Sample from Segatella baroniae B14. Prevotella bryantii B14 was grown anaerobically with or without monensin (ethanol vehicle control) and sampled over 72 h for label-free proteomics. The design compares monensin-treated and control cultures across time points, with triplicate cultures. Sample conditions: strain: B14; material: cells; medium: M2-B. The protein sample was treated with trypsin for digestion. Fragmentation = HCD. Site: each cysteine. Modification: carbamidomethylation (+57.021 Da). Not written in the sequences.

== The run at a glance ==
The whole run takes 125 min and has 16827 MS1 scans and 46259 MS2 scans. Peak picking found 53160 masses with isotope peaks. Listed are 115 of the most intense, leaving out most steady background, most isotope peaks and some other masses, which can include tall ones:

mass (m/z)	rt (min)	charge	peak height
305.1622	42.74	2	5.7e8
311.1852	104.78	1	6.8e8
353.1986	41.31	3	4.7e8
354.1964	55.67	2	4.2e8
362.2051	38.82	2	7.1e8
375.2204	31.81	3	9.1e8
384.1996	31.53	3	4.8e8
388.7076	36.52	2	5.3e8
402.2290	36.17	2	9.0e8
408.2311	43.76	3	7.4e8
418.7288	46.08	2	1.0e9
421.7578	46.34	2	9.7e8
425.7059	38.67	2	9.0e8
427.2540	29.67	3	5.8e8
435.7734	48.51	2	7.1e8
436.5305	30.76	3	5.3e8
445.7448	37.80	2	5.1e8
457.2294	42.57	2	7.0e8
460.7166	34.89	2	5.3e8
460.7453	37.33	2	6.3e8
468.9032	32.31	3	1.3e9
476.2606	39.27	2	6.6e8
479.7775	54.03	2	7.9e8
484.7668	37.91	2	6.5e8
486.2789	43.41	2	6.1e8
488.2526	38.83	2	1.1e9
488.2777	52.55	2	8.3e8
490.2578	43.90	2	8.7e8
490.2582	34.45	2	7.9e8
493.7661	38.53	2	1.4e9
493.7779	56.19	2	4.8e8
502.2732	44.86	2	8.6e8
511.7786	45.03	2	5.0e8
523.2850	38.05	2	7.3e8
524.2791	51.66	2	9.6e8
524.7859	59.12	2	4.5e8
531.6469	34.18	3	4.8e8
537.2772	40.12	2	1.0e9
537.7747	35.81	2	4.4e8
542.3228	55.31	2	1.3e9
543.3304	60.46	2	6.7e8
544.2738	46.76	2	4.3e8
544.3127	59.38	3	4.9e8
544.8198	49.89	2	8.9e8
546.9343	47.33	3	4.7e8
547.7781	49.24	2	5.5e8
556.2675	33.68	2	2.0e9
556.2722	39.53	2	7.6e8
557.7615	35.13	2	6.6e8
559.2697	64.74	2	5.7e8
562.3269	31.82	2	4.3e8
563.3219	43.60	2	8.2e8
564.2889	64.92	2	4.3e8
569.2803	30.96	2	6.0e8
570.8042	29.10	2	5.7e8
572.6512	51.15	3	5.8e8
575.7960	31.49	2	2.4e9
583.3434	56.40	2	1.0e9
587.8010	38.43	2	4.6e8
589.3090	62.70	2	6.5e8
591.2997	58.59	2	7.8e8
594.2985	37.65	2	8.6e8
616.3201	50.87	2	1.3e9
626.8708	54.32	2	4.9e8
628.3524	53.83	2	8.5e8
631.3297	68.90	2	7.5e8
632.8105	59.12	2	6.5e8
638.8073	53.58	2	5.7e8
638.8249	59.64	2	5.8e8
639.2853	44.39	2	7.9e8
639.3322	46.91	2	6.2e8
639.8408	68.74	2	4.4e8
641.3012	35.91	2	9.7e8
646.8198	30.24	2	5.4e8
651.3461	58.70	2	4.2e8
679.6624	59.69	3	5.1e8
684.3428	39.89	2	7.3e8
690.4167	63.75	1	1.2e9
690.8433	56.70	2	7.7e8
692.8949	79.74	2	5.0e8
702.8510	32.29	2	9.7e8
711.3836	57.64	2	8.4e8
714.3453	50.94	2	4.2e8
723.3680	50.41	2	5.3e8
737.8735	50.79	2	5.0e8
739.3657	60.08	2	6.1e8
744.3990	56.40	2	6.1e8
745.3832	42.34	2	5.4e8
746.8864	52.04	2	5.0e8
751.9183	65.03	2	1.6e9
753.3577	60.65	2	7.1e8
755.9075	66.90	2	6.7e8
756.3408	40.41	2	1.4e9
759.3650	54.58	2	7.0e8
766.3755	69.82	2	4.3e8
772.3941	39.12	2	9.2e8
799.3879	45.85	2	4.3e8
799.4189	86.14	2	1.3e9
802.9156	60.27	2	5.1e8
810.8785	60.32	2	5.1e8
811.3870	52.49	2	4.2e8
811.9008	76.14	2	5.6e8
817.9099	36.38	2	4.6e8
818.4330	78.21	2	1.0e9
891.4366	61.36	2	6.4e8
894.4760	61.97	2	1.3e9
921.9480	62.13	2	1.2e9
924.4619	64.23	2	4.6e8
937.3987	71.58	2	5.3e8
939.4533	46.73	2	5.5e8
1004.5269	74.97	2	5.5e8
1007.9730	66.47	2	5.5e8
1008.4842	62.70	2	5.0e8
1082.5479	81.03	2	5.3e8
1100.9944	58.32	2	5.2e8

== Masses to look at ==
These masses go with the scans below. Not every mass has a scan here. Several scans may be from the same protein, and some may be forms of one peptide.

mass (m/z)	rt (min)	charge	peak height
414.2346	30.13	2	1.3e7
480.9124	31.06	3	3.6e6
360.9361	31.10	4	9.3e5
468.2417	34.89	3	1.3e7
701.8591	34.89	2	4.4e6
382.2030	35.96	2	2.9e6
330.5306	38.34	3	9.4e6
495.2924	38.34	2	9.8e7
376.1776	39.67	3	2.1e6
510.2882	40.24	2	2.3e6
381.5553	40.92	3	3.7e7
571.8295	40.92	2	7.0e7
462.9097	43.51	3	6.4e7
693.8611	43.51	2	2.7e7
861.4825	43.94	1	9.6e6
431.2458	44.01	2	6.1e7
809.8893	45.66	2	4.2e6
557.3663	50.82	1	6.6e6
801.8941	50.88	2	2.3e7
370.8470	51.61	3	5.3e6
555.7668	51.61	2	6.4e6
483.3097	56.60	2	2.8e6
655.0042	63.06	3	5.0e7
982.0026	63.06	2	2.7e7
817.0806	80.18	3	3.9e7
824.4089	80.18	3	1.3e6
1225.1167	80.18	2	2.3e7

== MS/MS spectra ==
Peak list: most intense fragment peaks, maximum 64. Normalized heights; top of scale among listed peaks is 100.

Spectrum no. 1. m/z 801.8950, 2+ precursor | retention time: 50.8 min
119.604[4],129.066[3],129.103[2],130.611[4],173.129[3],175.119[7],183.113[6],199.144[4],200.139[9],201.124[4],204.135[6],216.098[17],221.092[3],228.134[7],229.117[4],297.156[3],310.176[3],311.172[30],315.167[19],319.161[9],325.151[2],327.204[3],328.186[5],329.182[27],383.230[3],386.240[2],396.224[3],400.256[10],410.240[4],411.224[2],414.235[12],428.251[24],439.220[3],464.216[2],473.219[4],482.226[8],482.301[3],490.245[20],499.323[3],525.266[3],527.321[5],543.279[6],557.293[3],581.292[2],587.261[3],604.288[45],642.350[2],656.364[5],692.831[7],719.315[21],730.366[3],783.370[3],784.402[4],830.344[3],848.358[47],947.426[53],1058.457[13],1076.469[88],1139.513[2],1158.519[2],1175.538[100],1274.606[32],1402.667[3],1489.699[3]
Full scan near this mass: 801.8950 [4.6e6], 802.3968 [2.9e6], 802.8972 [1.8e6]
Explained peaks: 1175.538 is y10, 1076.469 is y9, 947.426 is y8, 848.358 is y7, 604.288 is y5, 1274.606 is y11, 311.172 is b3-18, 329.182 is b3, 428.251 is b4, 719.315 is y6, 490.245 is y4, 315.167 is int(SQV), 216.098 is int(SQ), 1058.457 is y9-18, 414.235 is int(SQVV), 400.256 is a4, 200.139 is int(QV-28), 228.134 is int(QV), 692.831 is y12-18^2, 175.119 is y1, 183.113 is b2-18, 527.321 is b5, 656.364 is b6, 328.186 is int(VVE), 229.117 is int(VE), 473.219 is y4-17, 410.240 is b4-18, 201.124 is b2, 199.144 is int(VV), 1489.699 is y13, 587.261 is y5-17, 499.323 is a5, 830.344 is y7-18, 1402.667 is y12, 327.204 is int(QVV), 297.156 is int(SQV-18), 173.129 is a2, 310.176 is int(VVE-18), 411.224 is b4-17, 1158.519 is y10-17
Likeliest peptide: ISQVVEVEDNPSMR, 99%

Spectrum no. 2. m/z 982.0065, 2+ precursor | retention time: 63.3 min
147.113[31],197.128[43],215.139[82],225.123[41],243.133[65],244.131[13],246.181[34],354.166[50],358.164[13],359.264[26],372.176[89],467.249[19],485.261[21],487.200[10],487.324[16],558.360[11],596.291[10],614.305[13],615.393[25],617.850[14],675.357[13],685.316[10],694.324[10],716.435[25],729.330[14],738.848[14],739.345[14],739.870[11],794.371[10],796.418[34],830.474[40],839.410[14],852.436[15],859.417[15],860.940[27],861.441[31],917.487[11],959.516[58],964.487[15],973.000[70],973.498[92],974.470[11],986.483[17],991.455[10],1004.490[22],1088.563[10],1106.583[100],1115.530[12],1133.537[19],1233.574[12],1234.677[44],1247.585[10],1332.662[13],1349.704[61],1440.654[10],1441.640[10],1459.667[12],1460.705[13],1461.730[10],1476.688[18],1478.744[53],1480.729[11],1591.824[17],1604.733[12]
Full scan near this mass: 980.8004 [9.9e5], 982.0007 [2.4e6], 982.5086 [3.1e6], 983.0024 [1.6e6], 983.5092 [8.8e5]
Explained peaks: 1106.583 is y10, 973.498 is precursor-17^2, 372.176 is b3, 215.139 is a2, 973.000 is precursor-18^2, 243.133 is b2, 1349.704 is y12, 959.516 is y9, 1478.744 is y13, 354.166 is b3-18, 1234.677 is y11, 225.123 is b2-18, 830.474 is y8, 796.418 is y14^2, 246.181 is y2, 861.441 is y15^2+i, 147.113 is y1, 860.940 is y15^2, 359.264 is y3, 716.435 is y7, 1004.490 is b8, 485.261 is b4, 1133.537 is b9, 467.249 is b4-18, 1476.688 is b13, 1591.824 is y14, 986.483 is b8-18, 487.324 is y4, 852.436 is y15-17^2, 859.417 is b15^2, 839.410 is b7-18, 729.330 is b6, 739.345 is b13^2+i, 738.848 is b13^2, 614.305 is b5, 244.131 is int(DK), 675.357 is y12^2, 1604.733 is b14, 1459.667 is b13-17, 1115.530 is b9-18, 739.870 is y13^2, 917.487 is y16^2, 558.360 is y5, 1088.563 is y10-18, 596.291 is b5-18, 1461.730 is y13-17, 694.324 is b12-18^2, 487.200 is int(ELED), 1247.585 is b10
Likeliest peptide: EIELEDKFENTGAQLVK, 99%

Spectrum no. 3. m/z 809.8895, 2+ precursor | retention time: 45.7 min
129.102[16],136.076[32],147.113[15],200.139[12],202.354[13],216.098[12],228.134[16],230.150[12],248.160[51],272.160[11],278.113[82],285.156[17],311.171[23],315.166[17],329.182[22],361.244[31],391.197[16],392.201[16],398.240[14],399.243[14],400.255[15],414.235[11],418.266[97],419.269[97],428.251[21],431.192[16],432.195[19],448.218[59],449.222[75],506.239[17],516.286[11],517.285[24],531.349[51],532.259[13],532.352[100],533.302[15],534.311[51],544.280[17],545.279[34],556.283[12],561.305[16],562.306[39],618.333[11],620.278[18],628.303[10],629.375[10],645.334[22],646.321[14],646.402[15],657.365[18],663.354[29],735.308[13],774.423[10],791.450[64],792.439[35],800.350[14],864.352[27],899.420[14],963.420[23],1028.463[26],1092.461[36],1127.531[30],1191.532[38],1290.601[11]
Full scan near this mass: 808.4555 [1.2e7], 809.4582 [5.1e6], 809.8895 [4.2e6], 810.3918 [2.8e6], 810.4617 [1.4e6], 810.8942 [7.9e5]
Relative to scan 1, the neutral mass is about 15.99 Da heavier. Shared peaks include scan 1's b3 and b4. Shifted by that mass: that scan's y4 to 506.239, y5 to 620.278, y6 to 735.308, y7 to 864.352, y8 to 963.420.
Explained peaks: 1191.532 is y10, 1092.461 is y9, 1127.531 is y10-64, 864.352 is y7, 1028.463 is y9-64, 311.171 is b3-18, 963.420 is y8, 329.182 is b3, 428.251 is b4, 620.278 is y5, 506.239 is y4, 400.255 is a4, 800.350 is y7-64, 899.420 is y8-64, 735.308 is y6, 556.283 is y5-64, 1290.601 is y11
Likeliest peptide: ISQVVEVEDNPSM[Oxidation]R, 90%

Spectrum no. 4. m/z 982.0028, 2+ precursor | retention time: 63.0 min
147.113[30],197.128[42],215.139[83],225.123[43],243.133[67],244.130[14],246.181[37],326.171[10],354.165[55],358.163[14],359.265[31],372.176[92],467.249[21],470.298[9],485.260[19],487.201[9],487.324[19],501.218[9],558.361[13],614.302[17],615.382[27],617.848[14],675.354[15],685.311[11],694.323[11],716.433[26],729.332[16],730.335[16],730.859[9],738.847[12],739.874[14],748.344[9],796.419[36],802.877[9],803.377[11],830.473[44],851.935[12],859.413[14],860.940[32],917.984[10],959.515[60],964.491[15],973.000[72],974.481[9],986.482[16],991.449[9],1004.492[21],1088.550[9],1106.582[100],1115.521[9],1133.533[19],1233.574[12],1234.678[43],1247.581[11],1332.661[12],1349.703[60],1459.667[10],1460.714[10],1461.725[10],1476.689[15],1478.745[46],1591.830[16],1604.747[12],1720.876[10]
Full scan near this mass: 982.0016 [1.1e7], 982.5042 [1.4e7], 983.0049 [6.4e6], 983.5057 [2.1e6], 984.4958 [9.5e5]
The same precursor as scan 2 and at about the same time. Shared peaks include scan 2's y11, y12, y12^2, y13, y13^2, y14, y14^2 and y15^2.
Explained peaks: 1106.582 is y10, 372.176 is b3, 215.139 is a2, 973.000 is precursor-18^2, 243.133 is b2, 959.515 is y9, 1349.703 is y12, 354.165 is b3-18, 1478.745 is y13, 830.473 is y8, 225.123 is b2-18, 1234.678 is y11, 246.181 is y2, 796.419 is y14^2, 860.940 is y15^2, 359.265 is y3, 147.113 is y1, 615.382 is y6, 716.433 is y7, 467.249 is b4-18, 1004.492 is b8, 485.260 is b4, 1133.533 is b9, 487.324 is y4, 614.302 is b5, 730.335 is b13-17^2, 986.482 is b8-18, 1591.830 is y14, 729.332 is b6, 1476.689 is b13, 675.354 is y12^2, 859.413 is b15^2, 617.848 is y11^2, 244.130 is int(DK), 358.163 is int(LED), 739.874 is y13^2, 558.361 is y5, 738.847 is b13^2, 1604.747 is b14, 851.935 is y15-18^2, 1247.581 is b10, 803.377 is b14^2+i, 694.323 is b12-18^2, 1461.725 is y13-17, 1720.876 is y15, 1459.667 is b13-17, 487.201 is int(ELED), 802.877 is b14^2, 1115.521 is b9-18, 470.298 is y4-17
Likeliest peptide: EIELEDKFENTGAQLVK, 99%

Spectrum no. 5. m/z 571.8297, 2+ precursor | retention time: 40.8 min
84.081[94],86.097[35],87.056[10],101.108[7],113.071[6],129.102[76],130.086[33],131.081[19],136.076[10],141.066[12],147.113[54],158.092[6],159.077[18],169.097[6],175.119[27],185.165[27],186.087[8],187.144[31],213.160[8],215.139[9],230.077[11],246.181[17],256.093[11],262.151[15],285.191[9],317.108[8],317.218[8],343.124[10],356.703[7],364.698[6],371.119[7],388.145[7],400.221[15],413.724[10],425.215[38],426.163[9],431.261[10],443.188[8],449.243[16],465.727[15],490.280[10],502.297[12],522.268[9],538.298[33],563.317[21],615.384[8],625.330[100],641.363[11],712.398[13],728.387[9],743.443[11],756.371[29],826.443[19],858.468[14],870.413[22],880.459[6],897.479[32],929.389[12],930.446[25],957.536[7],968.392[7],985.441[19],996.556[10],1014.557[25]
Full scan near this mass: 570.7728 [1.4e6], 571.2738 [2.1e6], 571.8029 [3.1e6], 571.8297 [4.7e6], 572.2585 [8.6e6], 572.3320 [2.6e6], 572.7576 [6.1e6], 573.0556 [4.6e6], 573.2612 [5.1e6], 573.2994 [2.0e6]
Explained peaks: 84.081 is Imm-K-17, 129.102 is y1-18, 147.113 is y1, 86.097 is Imm-L/I, 130.086 is y1-17, 897.479 is b9, 1014.557 is y10, 563.317 is precursor-17^2, 826.443 is b8, 246.181 is y2, 449.243 is b9^2, 400.221 is b4, 858.468 is y8, 712.398 is b7, 502.297 is y5, 743.443 is y7, 641.363 is b6, 87.056 is Imm-N, 413.724 is b8^2, 431.261 is y4, 285.191 is b3, 317.218 is y3, 615.384 is y6, 101.108 is a1, 957.536 is y9, 356.703 is b7^2, 880.459 is b9-17, 169.097 is b2-17
Likeliest peptide: KGVDQLANAVK, 99%
Probably mixed in: ASDNMSIYSR, charge 2, m/z 572.26; its peaks: 159.077 is b2, 175.119 is y1, 262.151 is y2, 388.145 is b4, 425.215 is y3, 538.298 is y4, 625.330 is y5, 756.371 is y6, 870.413 is y7, 985.441 is y8

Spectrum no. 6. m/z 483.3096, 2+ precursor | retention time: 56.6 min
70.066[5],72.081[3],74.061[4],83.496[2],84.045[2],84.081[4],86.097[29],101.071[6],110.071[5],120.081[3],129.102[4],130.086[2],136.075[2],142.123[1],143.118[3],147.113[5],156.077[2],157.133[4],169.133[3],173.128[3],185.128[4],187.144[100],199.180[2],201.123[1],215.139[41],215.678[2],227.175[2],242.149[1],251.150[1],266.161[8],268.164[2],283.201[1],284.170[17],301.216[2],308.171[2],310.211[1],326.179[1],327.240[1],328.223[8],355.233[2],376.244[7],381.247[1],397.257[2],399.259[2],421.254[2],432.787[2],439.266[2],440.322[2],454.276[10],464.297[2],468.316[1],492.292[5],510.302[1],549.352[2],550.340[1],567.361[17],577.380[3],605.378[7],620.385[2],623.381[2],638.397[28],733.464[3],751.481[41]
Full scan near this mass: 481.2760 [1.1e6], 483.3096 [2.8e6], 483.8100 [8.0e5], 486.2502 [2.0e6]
Explained peaks: 187.144 is a2, 751.481 is y7, 215.139 is b2, 86.097 is Imm-L/I, 638.397 is y6, 284.170 is y2, 567.361 is y5, 454.276 is y4, 266.161 is y2-18, 328.223 is b3, 376.244 is y7^2, 110.071 is Imm-H, 147.113 is y1, 84.081 is Imm-K-17, 185.128 is int(LA), 74.061 is a1, 129.102 is y1-18, 157.133 is int(LA-28), 308.171 is int(GLH), 130.086 is y1-17, 355.233 is int(LALG), 199.180 is int(LL-28), 432.787 is y8^2, 421.254 is int(LGLH), 227.175 is int(LL), 399.259 is b4, 397.257 is y3, 242.149 is int(ALG), 251.150 is int(LH), 381.247 is b4-18, 310.211 is b3-18
Likeliest peptide: TLLALGLHK, 99%

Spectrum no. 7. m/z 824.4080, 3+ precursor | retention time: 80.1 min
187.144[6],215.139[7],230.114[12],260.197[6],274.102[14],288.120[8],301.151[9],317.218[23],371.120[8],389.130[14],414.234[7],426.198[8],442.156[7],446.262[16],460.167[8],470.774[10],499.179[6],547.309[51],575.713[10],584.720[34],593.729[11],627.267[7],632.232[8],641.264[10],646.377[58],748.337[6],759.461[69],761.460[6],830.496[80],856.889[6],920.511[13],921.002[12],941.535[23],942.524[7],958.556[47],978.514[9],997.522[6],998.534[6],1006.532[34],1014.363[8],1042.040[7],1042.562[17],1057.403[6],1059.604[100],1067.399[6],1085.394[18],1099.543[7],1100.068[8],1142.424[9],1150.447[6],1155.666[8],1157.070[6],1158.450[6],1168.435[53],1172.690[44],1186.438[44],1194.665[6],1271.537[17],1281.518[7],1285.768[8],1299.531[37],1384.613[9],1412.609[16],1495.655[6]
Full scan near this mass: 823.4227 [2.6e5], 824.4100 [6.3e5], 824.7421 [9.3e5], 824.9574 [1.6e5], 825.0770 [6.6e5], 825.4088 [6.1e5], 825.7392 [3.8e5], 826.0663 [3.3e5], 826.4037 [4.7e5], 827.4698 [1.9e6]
Explained peaks: 1059.604 is y10, 830.496 is y8, 759.461 is y7, 646.377 is y6, 1168.435 is b13-18, 547.309 is y5, 958.556 is y9, 1172.690 is y11, 1186.438 is b13, 1299.531 is b14, 1006.532 is y20^2, 941.535 is y9-17, 317.218 is y3, 1085.394 is b12, 1271.537 is a14, 1412.609 is b15, 446.262 is y4, 274.102 is b3, 389.130 is b4, 230.114 is int(TQ), 470.774 is y9-18^2, 301.151 is int(TQA), 1384.613 is a15, 288.120 is int(TEG), 371.120 is b4-18, 1014.363 is b11, 1155.666 is y11-17, 1285.768 is y12, 460.167 is b5, 1042.040 is y21^2, 1281.518 is b14-18, 215.139 is int(TI), 442.156 is b5-18, 414.234 is int(LTQA), 1158.450 is a13, 1495.655 is b16-18, 997.522 is y20-18^2, 187.144 is int(TI-28), 499.179 is b6-18, 1057.403 is a12, 260.197 is y2, 1157.070 is y23^2, 1067.399 is b12-18
Likeliest peptide: TGDDAGDGTTTATILTQAIVTEGLK with a sodium ion in place of a proton (+21.982 Da) (unlocalised), 90%

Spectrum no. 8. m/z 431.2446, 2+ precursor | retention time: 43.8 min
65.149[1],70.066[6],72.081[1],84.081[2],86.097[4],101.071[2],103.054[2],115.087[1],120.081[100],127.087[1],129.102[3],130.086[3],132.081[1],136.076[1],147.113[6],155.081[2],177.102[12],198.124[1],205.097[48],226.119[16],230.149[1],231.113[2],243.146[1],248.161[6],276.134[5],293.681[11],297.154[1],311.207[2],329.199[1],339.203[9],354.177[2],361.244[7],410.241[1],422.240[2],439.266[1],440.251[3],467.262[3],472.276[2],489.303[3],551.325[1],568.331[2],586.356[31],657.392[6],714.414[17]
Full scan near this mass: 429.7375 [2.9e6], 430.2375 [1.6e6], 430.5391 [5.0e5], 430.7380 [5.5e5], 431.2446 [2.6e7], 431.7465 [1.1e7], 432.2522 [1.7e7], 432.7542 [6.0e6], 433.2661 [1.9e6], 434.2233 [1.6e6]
Explained peaks: 120.081 is Imm-F, 205.097 is b2, 586.356 is y5, 714.414 is y7, 226.119 is int(PQ), 177.102 is a2, 293.681 is y5^2, 339.203 is int(PQI), 361.244 is y3, 657.392 is y6, 70.066 is Imm-P, 248.161 is y2, 147.113 is y1, 276.134 is b3, 86.097 is Imm-L/I, 129.102 is y1-18, 440.251 is int(PQIT), 130.086 is y1-17, 489.303 is y4, 101.071 is Imm-Q, 422.240 is precursor-18^2, 84.081 is Imm-K-17, 354.177 is int(GAPQ), 472.276 is y4-17, 329.199 is y6^2, 410.241 is int(APQI), 297.154 is int(APQ), 198.124 is int(PQ-28), 230.149 is y2-18
Likeliest peptide: FGAPQITK, 99%

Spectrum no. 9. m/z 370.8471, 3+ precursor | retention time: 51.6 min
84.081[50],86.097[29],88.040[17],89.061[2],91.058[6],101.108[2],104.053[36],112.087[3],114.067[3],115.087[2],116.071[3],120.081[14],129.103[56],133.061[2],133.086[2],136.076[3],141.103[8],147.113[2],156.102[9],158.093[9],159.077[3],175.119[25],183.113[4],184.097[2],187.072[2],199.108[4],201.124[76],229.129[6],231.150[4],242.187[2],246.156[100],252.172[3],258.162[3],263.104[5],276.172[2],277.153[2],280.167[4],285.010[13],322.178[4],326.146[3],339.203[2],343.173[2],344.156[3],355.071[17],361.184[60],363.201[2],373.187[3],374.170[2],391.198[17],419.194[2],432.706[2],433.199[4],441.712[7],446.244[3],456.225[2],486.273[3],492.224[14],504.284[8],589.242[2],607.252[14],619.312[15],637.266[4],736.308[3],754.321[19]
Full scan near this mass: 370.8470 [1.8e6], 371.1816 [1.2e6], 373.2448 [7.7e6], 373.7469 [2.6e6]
Explained peaks: 246.156 is y2, 201.124 is a2, 361.184 is y3, 84.081 is Imm-K-17, 104.053 is Imm-M, 86.097 is Imm-L/I, 175.119 is y1, 754.321 is y6, 88.040 is a1, 391.198 is int(KFD), 619.312 is b5, 120.081 is Imm-F, 607.252 is y5, 492.224 is y4, 158.093 is y1-17, 504.284 is b4, 441.712 is y7^2, 229.129 is y2-17, 263.104 is int(FD), 344.156 is y3-17, 159.077 is int(DA-28), 736.308 is y6-18, 486.273 is b4-18, 112.087 is Imm-R-17, 339.203 is b3-18, 101.108 is Imm-K, 187.072 is int(DA), 343.173 is y3-18, 589.242 is y5-18, 242.187 is int(IK), 432.706 is y7-18^2, 276.172 is int(KF)
Likeliest peptide: DIKFDMDAR, 99%

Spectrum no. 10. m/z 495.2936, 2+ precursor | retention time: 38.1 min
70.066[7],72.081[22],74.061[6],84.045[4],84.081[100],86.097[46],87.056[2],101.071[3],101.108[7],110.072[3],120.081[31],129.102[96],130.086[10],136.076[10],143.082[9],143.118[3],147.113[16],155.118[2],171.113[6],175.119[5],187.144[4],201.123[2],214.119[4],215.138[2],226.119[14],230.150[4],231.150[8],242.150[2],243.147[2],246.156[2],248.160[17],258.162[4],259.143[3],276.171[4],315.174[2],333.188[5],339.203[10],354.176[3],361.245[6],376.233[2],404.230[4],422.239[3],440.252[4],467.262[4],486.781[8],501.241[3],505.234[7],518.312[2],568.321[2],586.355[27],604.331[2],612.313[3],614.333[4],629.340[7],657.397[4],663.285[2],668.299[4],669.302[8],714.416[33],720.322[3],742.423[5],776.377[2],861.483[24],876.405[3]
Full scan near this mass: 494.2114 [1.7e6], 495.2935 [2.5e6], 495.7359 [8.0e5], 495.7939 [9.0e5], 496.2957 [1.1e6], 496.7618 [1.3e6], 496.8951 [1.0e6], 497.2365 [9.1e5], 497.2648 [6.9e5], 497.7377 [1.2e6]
Compared with scan 8, the neutral mass is about 128.10 Da heavier. Recurring here: that scan's y1, y2, y3, y5, y6 and y7. Shifted by that mass: scan 8's b2 to 333.188 (b3 here), b3 to 404.230 (b4 here).
Explained peaks: 84.081 is Imm-K-17, 129.102 is y1-18, 86.097 is Imm-L/I, 714.416 is y7, 120.081 is Imm-F, 586.355 is y5, 861.483 is y8, 248.160 is y2, 147.113 is y1, 226.119 is int(PQ), 339.203 is int(PQI), 130.086 is y1-17, 486.781 is precursor-17^2, 101.108 is a1, 70.066 is Imm-P, 629.340 is b6, 361.245 is y3, 74.061 is Imm-T, 333.188 is b3, 742.423 is b7, 404.230 is b4, 258.162 is b2-18, 84.045 is Imm-Q-17, 276.171 is b2, 440.252 is int(PQIT), 657.397 is y6, 230.150 is y2-18, 187.144 is int(IT-28), 422.239 is b8^2, 259.143 is b2-17, 101.071 is Imm-Q, 612.313 is b6-17, 354.176 is int(GAPQ), 215.138 is int(IT), 315.174 is b6^2, 242.150 is int(QI), 376.233 is a4
Likeliest peptide: KFGAPQITK, 99%

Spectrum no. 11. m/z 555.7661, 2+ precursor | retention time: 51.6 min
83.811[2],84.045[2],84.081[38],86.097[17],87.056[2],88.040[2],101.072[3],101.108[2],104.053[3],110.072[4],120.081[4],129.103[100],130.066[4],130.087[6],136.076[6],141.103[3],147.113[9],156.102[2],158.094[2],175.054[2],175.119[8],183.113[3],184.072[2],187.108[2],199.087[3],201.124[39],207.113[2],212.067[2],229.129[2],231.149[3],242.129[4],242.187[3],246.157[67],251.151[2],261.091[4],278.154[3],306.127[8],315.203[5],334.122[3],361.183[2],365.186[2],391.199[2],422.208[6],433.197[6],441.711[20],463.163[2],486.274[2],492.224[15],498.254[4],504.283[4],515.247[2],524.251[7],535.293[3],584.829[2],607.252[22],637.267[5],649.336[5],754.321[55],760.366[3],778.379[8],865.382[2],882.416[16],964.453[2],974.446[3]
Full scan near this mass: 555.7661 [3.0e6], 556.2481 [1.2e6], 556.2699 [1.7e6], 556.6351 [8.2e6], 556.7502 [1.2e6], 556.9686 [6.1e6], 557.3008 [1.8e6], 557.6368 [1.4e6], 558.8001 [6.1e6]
The same neutral mass as scan 9, in a different charge state and at about the same time. Recurring here: that scan's b4, y1, y2, y3, y4, y5, y6 and y7^2.
Explained peaks: 246.157 is y2, 754.321 is y6, 201.124 is a2, 84.081 is Imm-K-17, 607.252 is y5, 441.711 is y7^2, 86.097 is Imm-L/I, 882.416 is y7, 492.224 is y4, 175.119 is y1, 433.197 is b7^2, 504.283 is b4, 120.081 is Imm-F, 498.254 is y8^2, 104.053 is Imm-M, 242.187 is int(IK), 229.129 is y2-17, 158.094 is y1-17, 361.183 is y3, 865.382 is b7, 101.108 is Imm-K, 88.040 is a1, 391.199 is int(KFD), 486.274 is b4-18
Likeliest peptide: DIKFDMDAR, 99%
Probably mixed in: M[Oxidation]WENIGSMK, charge 2, m/z 556.25; its peaks: 147.113 is y1, 278.154 is y2, 334.122 is b2, 365.186 is y3, 422.208 is y4, 463.163 is b3, 535.293 is y5, 649.336 is y6, 778.379 is y7, 964.453 is y8

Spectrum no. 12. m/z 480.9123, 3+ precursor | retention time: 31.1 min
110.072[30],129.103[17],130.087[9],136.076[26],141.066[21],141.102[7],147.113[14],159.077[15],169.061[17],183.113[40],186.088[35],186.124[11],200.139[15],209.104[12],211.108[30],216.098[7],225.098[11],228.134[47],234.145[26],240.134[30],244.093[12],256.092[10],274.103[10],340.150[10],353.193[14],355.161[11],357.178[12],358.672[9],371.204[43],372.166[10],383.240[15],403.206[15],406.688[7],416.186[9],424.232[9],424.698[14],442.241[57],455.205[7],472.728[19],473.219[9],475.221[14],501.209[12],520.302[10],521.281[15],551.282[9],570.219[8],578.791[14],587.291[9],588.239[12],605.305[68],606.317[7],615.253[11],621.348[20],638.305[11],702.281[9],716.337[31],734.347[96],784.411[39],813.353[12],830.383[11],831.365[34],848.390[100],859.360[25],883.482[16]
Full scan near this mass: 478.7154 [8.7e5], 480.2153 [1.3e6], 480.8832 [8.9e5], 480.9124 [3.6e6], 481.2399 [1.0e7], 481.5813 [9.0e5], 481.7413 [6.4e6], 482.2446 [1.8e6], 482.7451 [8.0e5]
Explained peaks: 442.241 is y7^2, 784.411 is y6, 186.088 is b2, 110.072 is Imm-H, 136.076 is Imm-Y, 621.348 is y5, 169.061 is b2-17, 129.103 is y1-18, 883.482 is y7, 383.240 is y3, 521.281 is y9^2, 578.791 is y10^2, 147.113 is y1, 520.302 is y4, 256.092 is int(DGT-18), 274.103 is int(DGT), 130.087 is y1-17
Likeliest peptide: ANVDGTVYTHHVK, 99%

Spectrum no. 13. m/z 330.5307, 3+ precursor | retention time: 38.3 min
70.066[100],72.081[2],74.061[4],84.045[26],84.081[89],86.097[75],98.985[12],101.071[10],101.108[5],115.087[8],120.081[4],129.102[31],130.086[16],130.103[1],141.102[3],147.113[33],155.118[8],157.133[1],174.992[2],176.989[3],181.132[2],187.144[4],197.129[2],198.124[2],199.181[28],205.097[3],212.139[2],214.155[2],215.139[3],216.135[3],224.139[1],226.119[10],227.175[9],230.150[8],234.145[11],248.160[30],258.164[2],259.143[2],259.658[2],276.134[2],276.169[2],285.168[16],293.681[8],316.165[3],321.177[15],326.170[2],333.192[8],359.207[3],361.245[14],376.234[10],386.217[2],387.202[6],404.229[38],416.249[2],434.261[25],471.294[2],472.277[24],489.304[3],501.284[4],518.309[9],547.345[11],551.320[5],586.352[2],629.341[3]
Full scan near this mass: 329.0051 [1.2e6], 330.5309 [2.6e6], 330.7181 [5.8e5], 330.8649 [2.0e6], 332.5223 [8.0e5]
Same neutral mass as scan 10, in a different charge state and at about the same time. Shared peaks include that scan's b2, b3, b4, b6, y1, y2, y3 and y5.
Explained peaks: 70.066 is Imm-P, 84.081 is Imm-K-17, 86.097 is Imm-L/I, 404.229 is b4, 147.113 is y1, 129.102 is y1-18, 248.160 is y2, 84.045 is Imm-Q-17, 472.277 is y4-17, 285.168 is y5-17^2, 130.086 is y1-17, 361.245 is y3, 226.119 is int(PQ), 101.071 is Imm-Q, 376.234 is a4, 333.192 is b3, 230.150 is y2-18, 293.681 is y5^2, 387.202 is b4-17, 101.108 is a1, 74.061 is y1^2, 120.081 is Imm-F, 187.144 is int(IT-28), 501.284 is b5, 215.139 is int(IT), 316.165 is b3-17, 489.304 is y4, 205.097 is int(FG), 629.341 is b6, 197.129 is int(IT-18), 276.169 is b2, 471.294 is y4-18, 276.134 is int(FGA), 586.352 is y5, 259.143 is b2-17, 198.124 is int(PQ-28), 258.164 is b2-18, 386.217 is b4-18
Likeliest peptide: KFGAPQITK, 99%

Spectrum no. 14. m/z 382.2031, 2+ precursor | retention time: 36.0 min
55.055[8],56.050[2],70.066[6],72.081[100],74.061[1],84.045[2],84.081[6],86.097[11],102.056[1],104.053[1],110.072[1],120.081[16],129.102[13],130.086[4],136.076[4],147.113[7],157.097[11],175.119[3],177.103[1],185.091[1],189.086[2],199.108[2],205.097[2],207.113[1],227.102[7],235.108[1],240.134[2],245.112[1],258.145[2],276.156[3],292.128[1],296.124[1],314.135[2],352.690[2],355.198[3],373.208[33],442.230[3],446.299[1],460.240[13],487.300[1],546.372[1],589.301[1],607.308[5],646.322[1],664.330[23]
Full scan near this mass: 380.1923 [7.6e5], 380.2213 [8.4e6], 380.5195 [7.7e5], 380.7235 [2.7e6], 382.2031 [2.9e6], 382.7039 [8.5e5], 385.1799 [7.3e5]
Explained peaks: 72.081 is Imm-V, 373.208 is y3, 664.330 is y6, 120.081 is Imm-F, 460.240 is y4, 129.102 is a2, 157.097 is b2, 147.113 is y1, 227.102 is int(PE), 84.081 is Imm-K-17, 70.066 is Imm-P, 607.308 is y5, 130.086 is y1-17, 276.156 is y2, 355.198 is y3-18, 442.230 is y4-18, 258.145 is y2-18, 314.135 is int(SPE), 199.108 is int(PE-28), 84.045 is Imm-E-18, 205.097 is int(GF), 235.108 is int(FS), 207.113 is int(FS-28), 102.056 is Imm-E, 185.091 is int(SP), 646.322 is y6-18, 292.128 is int(GFS), 589.301 is y5-18, 177.103 is int(GF-28), 296.124 is int(SPE-18)
Likeliest peptide: VGFSPEK, 99%

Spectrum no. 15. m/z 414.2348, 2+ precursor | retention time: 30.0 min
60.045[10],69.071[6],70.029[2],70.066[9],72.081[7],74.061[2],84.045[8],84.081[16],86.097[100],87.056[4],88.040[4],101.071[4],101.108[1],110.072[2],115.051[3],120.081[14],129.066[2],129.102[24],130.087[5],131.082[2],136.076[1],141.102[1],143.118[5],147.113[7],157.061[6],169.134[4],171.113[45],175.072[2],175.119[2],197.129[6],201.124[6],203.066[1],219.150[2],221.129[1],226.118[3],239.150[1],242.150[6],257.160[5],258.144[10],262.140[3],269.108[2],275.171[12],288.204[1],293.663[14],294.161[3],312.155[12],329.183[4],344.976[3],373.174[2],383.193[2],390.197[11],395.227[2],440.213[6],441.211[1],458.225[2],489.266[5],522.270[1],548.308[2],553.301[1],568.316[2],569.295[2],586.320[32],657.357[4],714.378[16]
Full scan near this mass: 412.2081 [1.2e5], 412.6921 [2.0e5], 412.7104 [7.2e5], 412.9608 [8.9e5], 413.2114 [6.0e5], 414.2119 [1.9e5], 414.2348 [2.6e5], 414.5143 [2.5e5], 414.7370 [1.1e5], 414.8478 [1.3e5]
Explained peaks: 86.097 is Imm-L/I, 171.113 is b2, 586.320 is y5, 129.102 is y1-18, 84.081 is Imm-K-17, 714.378 is y7, 293.663 is y5^2, 312.155 is int(PVD), 275.171 is y2, 390.197 is y3, 258.144 is y2-17, 70.066 is Imm-P, 84.045 is Imm-Q-17, 147.113 is y1, 72.081 is Imm-V, 242.150 is b3, 197.129 is int(PV), 440.213 is int(PVDQ), 257.160 is y2-18, 489.266 is y4, 143.118 is a2, 130.087 is y1-17, 101.071 is Imm-Q, 169.134 is int(PV-28), 657.357 is y6, 88.040 is Imm-D, 329.183 is y6^2, 226.118 is int(GAP), 569.295 is y5-17, 129.066 is int(GA), 373.174 is y3-17, 383.193 is int(APVD), 553.301 is b6, 101.108 is Imm-K
Likeliest peptide: IGAPVDQK, 99%

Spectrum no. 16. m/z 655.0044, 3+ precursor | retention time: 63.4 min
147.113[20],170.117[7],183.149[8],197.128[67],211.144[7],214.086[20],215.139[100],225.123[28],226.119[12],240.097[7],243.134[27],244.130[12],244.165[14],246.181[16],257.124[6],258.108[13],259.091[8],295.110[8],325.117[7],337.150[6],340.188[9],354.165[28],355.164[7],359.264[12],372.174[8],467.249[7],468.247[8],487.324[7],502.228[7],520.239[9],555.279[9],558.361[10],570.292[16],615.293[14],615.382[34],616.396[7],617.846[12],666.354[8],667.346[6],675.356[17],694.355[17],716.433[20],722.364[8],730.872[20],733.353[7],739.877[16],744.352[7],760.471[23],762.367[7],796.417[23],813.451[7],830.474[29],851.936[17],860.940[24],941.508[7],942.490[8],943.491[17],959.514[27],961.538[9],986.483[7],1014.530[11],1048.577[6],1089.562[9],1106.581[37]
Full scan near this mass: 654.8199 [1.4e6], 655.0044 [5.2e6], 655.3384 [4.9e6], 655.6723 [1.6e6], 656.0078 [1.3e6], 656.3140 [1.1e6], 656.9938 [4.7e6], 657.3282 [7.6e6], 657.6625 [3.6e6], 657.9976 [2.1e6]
Same neutral mass as scan 4, at another charge and at about the same time. Shared peaks include scan 4's y8, y9, y10, y11^2, y12^2, y13^2, y14^2 and y15^2.
Explained peaks: 215.139 is a2, 1106.581 is y10, 615.382 is y6, 830.474 is y8, 225.123 is b2-18, 354.165 is b3-18, 959.514 is y9, 243.134 is b2, 860.940 is y15^2, 796.417 is y14^2, 716.433 is y7, 147.113 is y1, 730.872 is y13-18^2, 851.936 is y15-18^2, 675.356 is y12^2, 739.877 is y13^2, 246.181 is y2, 615.293 is b10-18^2, 244.165 is y4^2, 617.846 is y11^2, 244.130 is int(DK), 359.264 is y3, 558.361 is y5, 520.239 is int(EDKF), 1089.562 is y10-17, 372.174 is b3, 942.490 is y9-17, 666.354 is y12-18^2, 487.324 is y4, 941.508 is y9-18, 467.249 is b4-18, 986.483 is b8-18, 813.451 is y8-17, 257.124 is int(GAQ)
Likeliest peptide: EIELEDKFENTGAQLVK, 99%

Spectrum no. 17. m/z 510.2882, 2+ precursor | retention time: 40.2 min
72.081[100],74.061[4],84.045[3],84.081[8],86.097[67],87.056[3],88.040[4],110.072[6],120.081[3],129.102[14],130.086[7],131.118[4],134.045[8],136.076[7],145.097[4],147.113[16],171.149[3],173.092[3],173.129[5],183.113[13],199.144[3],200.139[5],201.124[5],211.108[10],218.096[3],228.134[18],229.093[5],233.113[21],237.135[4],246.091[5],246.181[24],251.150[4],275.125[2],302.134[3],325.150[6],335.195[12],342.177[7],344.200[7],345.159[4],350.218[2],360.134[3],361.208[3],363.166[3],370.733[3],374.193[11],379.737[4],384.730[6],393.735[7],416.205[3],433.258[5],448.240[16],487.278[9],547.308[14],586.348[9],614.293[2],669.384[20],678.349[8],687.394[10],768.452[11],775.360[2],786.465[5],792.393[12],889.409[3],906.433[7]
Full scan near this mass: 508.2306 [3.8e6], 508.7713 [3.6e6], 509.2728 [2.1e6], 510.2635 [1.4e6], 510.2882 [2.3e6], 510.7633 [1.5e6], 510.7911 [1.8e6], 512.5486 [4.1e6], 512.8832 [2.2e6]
Explained peaks: 72.081 is Imm-V, 86.097 is Imm-L/I, 233.113 is y2, 669.384 is b6-18, 183.113 is int(VT-18), 335.195 is b6-18^2, 768.452 is b7-18, 374.193 is b3, 687.394 is b6, 586.348 is b5, 487.278 is b4, 134.045 is y1, 393.735 is b7^2, 344.200 is b6^2, 384.730 is b7-18^2, 110.072 is Imm-H, 786.465 is b7, 173.129 is int(VT-28), 201.124 is int(VT), 251.150 is int(HL), 237.135 is b2, 74.061 is Imm-T, 88.040 is Imm-D, 171.149 is int(VV-28), 199.144 is int(VV), 275.125 is int(HH), 350.218 is int(HLV)
Likeliest peptide: VHHLVTVVD as its M+1 isotope, 99%

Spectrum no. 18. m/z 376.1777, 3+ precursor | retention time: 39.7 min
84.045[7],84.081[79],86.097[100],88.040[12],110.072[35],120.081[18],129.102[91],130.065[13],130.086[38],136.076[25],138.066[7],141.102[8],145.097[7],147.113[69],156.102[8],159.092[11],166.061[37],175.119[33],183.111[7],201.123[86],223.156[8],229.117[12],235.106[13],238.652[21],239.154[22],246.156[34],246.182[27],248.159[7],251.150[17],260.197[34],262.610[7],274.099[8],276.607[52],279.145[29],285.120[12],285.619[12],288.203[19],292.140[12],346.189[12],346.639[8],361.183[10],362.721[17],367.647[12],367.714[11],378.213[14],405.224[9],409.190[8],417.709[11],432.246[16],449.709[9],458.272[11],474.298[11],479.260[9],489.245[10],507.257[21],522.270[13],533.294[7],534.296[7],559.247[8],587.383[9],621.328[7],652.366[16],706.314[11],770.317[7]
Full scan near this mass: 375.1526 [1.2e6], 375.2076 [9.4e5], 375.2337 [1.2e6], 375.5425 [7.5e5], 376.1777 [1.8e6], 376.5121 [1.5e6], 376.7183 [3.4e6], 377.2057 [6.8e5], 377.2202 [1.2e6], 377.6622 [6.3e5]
Relative to scan 9, the neutral mass is about 15.99 Da heavier. Recurring here: that scan's y1, y2 and y3. Moved by the same mass, divided by the ion's charge: that scan's y6 to 770.317, y7^2 to 449.709.
Explained peaks: 86.097 is Imm-L/I, 201.123 is a2, 84.081 is Imm-K-17, 246.156 is y2, 175.119 is y1, 120.081 is Imm-F, 88.040 is a1, 229.117 is b2, 706.314 is y6-64, 417.709 is y7-64^2, 361.183 is y3, 449.709 is y7^2, 559.247 is y5-64, 770.317 is y6
Likeliest peptide: DIKFDM[Oxidation]DAR, 99%
Probably mixed in: GPHLVSTGDIK, charge 3, m/z 375.21; its peaks: 147.113 is y1, 260.197 is y2, 292.140 is b3, 405.224 is b4, 432.246 is y4, 533.294 is y5

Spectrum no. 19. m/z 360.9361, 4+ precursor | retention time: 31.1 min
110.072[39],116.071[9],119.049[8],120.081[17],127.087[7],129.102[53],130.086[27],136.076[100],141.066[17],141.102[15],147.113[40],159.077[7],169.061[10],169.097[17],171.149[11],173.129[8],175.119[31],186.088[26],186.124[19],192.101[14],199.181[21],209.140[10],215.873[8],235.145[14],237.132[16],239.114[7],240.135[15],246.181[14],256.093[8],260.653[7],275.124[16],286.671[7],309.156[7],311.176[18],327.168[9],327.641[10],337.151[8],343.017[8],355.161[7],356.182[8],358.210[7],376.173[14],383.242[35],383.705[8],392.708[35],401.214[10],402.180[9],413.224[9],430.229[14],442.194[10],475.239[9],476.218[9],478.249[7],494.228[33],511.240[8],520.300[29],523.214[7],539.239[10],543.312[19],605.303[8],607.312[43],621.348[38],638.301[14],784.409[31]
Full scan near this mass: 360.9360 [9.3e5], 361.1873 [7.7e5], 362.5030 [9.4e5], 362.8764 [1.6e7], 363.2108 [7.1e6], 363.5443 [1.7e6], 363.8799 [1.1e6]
Same neutral mass as scan 12, at another charge and at about the same time. Shared peaks include that scan's b2, y1, y3, y4, y5 and y6.
Explained peaks: 136.076 is Imm-Y, 129.102 is y1-18, 147.113 is y1, 110.072 is Imm-H, 621.348 is y5, 383.242 is y3, 392.708 is y6^2, 784.409 is y6, 520.300 is y4, 130.086 is y1-17, 186.088 is b2, 311.176 is y5^2, 141.066 is int(GT-18), 275.124 is int(HH), 376.173 is int(THH), 246.181 is y2, 169.061 is b2-17, 539.239 is int(YTHH), 475.239 is int(THHV), 402.180 is int(YTH), 383.705 is y6-18^2, 260.653 is y4^2, 239.114 is int(TH), 159.077 is int(GT)
Likeliest peptide: ANVDGTVYTHHVK, 99%

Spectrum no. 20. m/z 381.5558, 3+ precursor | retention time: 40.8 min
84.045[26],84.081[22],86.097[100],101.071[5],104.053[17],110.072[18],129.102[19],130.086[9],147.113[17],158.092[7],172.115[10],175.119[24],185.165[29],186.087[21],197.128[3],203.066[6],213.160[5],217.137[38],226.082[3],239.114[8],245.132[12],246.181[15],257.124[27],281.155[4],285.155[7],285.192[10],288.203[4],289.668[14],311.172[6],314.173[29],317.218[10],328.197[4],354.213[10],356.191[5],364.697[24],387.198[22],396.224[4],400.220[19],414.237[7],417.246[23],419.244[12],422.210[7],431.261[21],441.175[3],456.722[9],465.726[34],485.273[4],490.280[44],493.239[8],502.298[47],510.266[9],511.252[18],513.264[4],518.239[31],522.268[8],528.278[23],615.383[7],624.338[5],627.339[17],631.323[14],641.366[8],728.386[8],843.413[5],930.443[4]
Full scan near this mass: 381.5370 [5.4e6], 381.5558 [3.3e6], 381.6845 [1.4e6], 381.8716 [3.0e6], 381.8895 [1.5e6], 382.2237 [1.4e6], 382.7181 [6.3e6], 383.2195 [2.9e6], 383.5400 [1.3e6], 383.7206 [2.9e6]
Same neutral mass as scan 5, in a different charge state and at about the same time. Recurring here: that scan's b4, b6, y1, y2, y3, y4, y5 and y6.
Explained peaks: 86.097 is Imm-L/I, 502.298 is y5, 257.124 is int(ANA), 84.045 is Imm-Q-17, 528.278 is b5, 84.081 is Imm-K-17, 431.261 is y4, 129.102 is y1-18, 400.220 is b4, 511.252 is b5-17, 147.113 is y1, 246.181 is y2, 285.192 is b3, 317.218 is y3, 510.266 is b5-18, 130.086 is y1-17, 641.366 is b6, 285.155 is int(NAV), 414.237 is y4-17, 615.383 is y6, 356.191 is int(ANAV), 624.338 is b6-17, 101.071 is Imm-Q, 485.273 is y5-17
Likeliest peptide: KGVDQLANAVK, 99%
Probably mixed in: VLSDTHAMLR, charge 3, m/z 381.54; its peaks: 175.119 is y1, 213.160 is b2, 288.203 is y2, 419.244 is y3, 490.280 is y4, 627.339 is y5, 728.386 is y6, 843.413 is y7, 930.443 is y8

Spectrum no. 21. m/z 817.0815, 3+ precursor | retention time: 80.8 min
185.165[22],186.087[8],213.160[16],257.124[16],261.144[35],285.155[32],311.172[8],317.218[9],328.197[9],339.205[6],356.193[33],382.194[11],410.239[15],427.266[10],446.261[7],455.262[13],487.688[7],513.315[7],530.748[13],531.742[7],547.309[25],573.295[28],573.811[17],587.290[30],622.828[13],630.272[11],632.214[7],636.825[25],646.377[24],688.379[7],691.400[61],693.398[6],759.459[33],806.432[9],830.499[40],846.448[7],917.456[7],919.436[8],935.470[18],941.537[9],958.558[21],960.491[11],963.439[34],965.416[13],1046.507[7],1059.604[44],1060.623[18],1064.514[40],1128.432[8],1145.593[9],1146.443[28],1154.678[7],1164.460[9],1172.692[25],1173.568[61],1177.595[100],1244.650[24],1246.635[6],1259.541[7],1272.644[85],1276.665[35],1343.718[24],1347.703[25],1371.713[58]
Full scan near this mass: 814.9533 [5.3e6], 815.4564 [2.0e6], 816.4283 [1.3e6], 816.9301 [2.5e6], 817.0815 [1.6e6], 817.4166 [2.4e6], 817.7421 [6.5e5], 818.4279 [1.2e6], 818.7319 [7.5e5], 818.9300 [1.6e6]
Against scan 7, the neutral mass is about 21.98 Da lighter. The peaks in common include scan 7's y4, y5, y6, y7, y8, y9, y10 and y11. Shifted by that mass: scan 7's b13 to 1164.460.
Explained peaks: 1059.604 is y10, 830.499 is y8, 759.459 is y7, 1172.692 is y11, 547.309 is y5, 646.377 is y6, 958.558 is y9, 317.218 is y3, 1164.460 is b13, 941.537 is y9-17, 446.261 is y4, 1154.678 is y11-18, 1259.541 is b14-18, 632.214 is b7
Likeliest peptide: TGDDAGDGTTTATILTQAIVTEGLK, 90%

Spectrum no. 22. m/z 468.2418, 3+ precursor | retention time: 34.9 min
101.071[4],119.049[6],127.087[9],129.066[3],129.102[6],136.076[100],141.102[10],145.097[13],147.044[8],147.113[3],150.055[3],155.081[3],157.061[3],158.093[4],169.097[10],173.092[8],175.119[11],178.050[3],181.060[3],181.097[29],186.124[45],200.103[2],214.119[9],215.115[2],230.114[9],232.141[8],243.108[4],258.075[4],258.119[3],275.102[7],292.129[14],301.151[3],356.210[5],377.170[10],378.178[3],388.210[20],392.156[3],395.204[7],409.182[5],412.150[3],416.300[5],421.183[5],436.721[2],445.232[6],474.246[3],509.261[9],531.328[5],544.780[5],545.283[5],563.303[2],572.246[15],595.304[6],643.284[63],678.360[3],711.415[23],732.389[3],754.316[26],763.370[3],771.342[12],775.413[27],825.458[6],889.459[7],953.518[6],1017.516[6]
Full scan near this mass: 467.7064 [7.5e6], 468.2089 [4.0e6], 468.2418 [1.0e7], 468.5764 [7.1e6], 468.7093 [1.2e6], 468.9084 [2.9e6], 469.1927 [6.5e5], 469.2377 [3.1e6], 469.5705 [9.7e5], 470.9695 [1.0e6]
Explained peaks: 186.124 is a2, 775.413 is y6, 711.415 is y6-64, 388.210 is y6^2, 175.119 is y1, 230.114 is int(TAG), 214.119 is b2, 509.261 is y9^2, 889.459 is y7, 953.518 is y9-64, 1017.516 is y9, 825.458 is y7-64, 445.232 is y7^2, 595.304 is y11^2, 545.283 is y10^2+i, 416.300 is y3, 531.328 is y4, 356.210 is y6-64^2, 544.780 is y10^2, 243.108 is int(GAN), 158.093 is y1-17, 678.360 is y5, 301.151 is int(TAGA), 563.303 is y11-64^2, 200.103 is int(AGA), 436.721 is y7-17^2
Likeliest peptide: NVTAGANPM[Oxidation]DLKR, 99%

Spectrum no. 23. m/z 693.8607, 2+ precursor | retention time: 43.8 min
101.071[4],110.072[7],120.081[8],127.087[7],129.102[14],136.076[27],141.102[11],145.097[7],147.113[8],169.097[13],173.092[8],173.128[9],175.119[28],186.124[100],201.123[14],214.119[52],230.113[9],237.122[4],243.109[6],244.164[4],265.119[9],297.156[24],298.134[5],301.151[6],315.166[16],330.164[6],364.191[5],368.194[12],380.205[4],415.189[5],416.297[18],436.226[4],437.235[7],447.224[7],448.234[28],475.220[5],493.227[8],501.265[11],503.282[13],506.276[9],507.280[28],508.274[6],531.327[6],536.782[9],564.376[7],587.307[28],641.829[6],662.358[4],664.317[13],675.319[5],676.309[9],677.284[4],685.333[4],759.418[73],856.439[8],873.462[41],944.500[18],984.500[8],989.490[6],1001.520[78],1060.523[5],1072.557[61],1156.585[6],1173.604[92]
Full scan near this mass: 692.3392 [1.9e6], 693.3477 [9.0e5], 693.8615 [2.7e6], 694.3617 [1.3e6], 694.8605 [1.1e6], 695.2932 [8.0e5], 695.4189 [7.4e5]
Relative to scan 22, this peptide measures about 16.00 Da lighter. The peaks in common include scan 22's b2, y1, y3 and y4. Moved by the same mass, divided by the ion's charge: that scan's y6 to 759.418, y7 to 873.462, y7^2 to 437.235, y9 to 1001.520, y9^2 to 501.265.
Explained peaks: 186.124 is a2, 1173.604 is y11, 1001.520 is y9, 759.418 is y6, 1072.557 is y10, 214.119 is b2, 873.462 is y7, 587.307 is y11^2, 175.119 is y1, 297.156 is b3-18, 416.297 is y3, 944.500 is y8, 315.166 is b3, 201.123 is int(VT), 368.194 is b4-18, 501.265 is y9^2, 536.782 is y10^2, 173.128 is int(VT-28), 230.113 is int(TAG), 856.439 is y7-17, 984.500 is y9-17, 173.092 is int(TA), 437.235 is y7^2, 145.097 is int(TA-28), 301.151 is int(TAGA), 1156.585 is y11-17, 243.109 is int(GAN), 531.327 is y4
Likeliest peptide: NVTAGANPMDLKR, 99%

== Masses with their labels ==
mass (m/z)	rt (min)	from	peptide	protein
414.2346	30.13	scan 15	IGAPVDQK	rpmD
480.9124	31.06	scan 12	ANVDGTVYTHHVK	Cephalosporin-C deacetylase (D8DU06)
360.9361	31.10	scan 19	ANVDGTVYTHHVK	Cephalosporin-C deacetylase (D8DU06)
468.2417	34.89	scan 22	NVTAGANPM[Oxidation]DLKR	groL
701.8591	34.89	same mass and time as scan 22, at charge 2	NVTAGANPM[Oxidation]DLKR	groL
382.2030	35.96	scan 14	VGFSPEK	Cephalosporin-C deacetylase (D8DU06)
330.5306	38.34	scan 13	KFGAPQITK	groL
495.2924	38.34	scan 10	KFGAPQITK	groL
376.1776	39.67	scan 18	DIKFDM[Oxidation]DAR	groL
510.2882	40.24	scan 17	VHHLVTVVD as its M+1 isotope	rpmD
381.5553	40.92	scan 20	KGVDQLANAVK	groL
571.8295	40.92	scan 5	KGVDQLANAVK	groL
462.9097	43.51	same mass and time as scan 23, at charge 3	NVTAGANPMDLKR	groL
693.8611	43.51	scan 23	NVTAGANPMDLKR	groL
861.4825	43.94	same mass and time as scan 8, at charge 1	FGAPQITK	groL
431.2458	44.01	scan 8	FGAPQITK	groL
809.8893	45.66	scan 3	ISQVVEVEDNPSM[Oxidation]R	rpmD
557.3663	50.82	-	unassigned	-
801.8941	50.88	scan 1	ISQVVEVEDNPSMR	rpmD
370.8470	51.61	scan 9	DIKFDMDAR	groL
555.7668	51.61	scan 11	DIKFDMDAR	groL
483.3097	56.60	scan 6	TLLALGLHK	rpmD
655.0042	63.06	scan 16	EIELEDKFENTGAQLVK	groL
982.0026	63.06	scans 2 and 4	EIELEDKFENTGAQLVK	groL
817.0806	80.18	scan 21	TGDDAGDGTTTATILTQAIVTEGLK	groL
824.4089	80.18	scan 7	TGDDAGDGTTTATILTQAIVTEGLK, carrying a sodium ion in place of a proton (+21.982 Da) at an undetermined site	groL
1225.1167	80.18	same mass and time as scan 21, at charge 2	TGDDAGDGTTTATILTQAIVTEGLK	groL

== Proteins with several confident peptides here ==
- Scans 1, 3, 6, 15 and 17: 4 peptides of Large ribosomal subunit protein uL30 (rpmD, D8E043, Segatella baroniae). These scans cover residues 13-20, 22-44 and 50-58 of its 58 residues.
- Scans 2, 4, 5, 7, 8, 9, 10, 11, 13, 16, 18, 20, 21, 22 and 23: 7 peptides of Chaperonin GroEL (groL, D8DZI6, Segatella baroniae). These scans cover residues 4-12, 17-27, 42-50, 58-74 and 80-117 of its 540 residues.
- Scans 12, 14 and 19: 2 peptides of Cephalosporin-C deacetylase (PBR_1566, D8DU06, Segatella baroniae). These scans cover residues 113-132 of its 434 residues.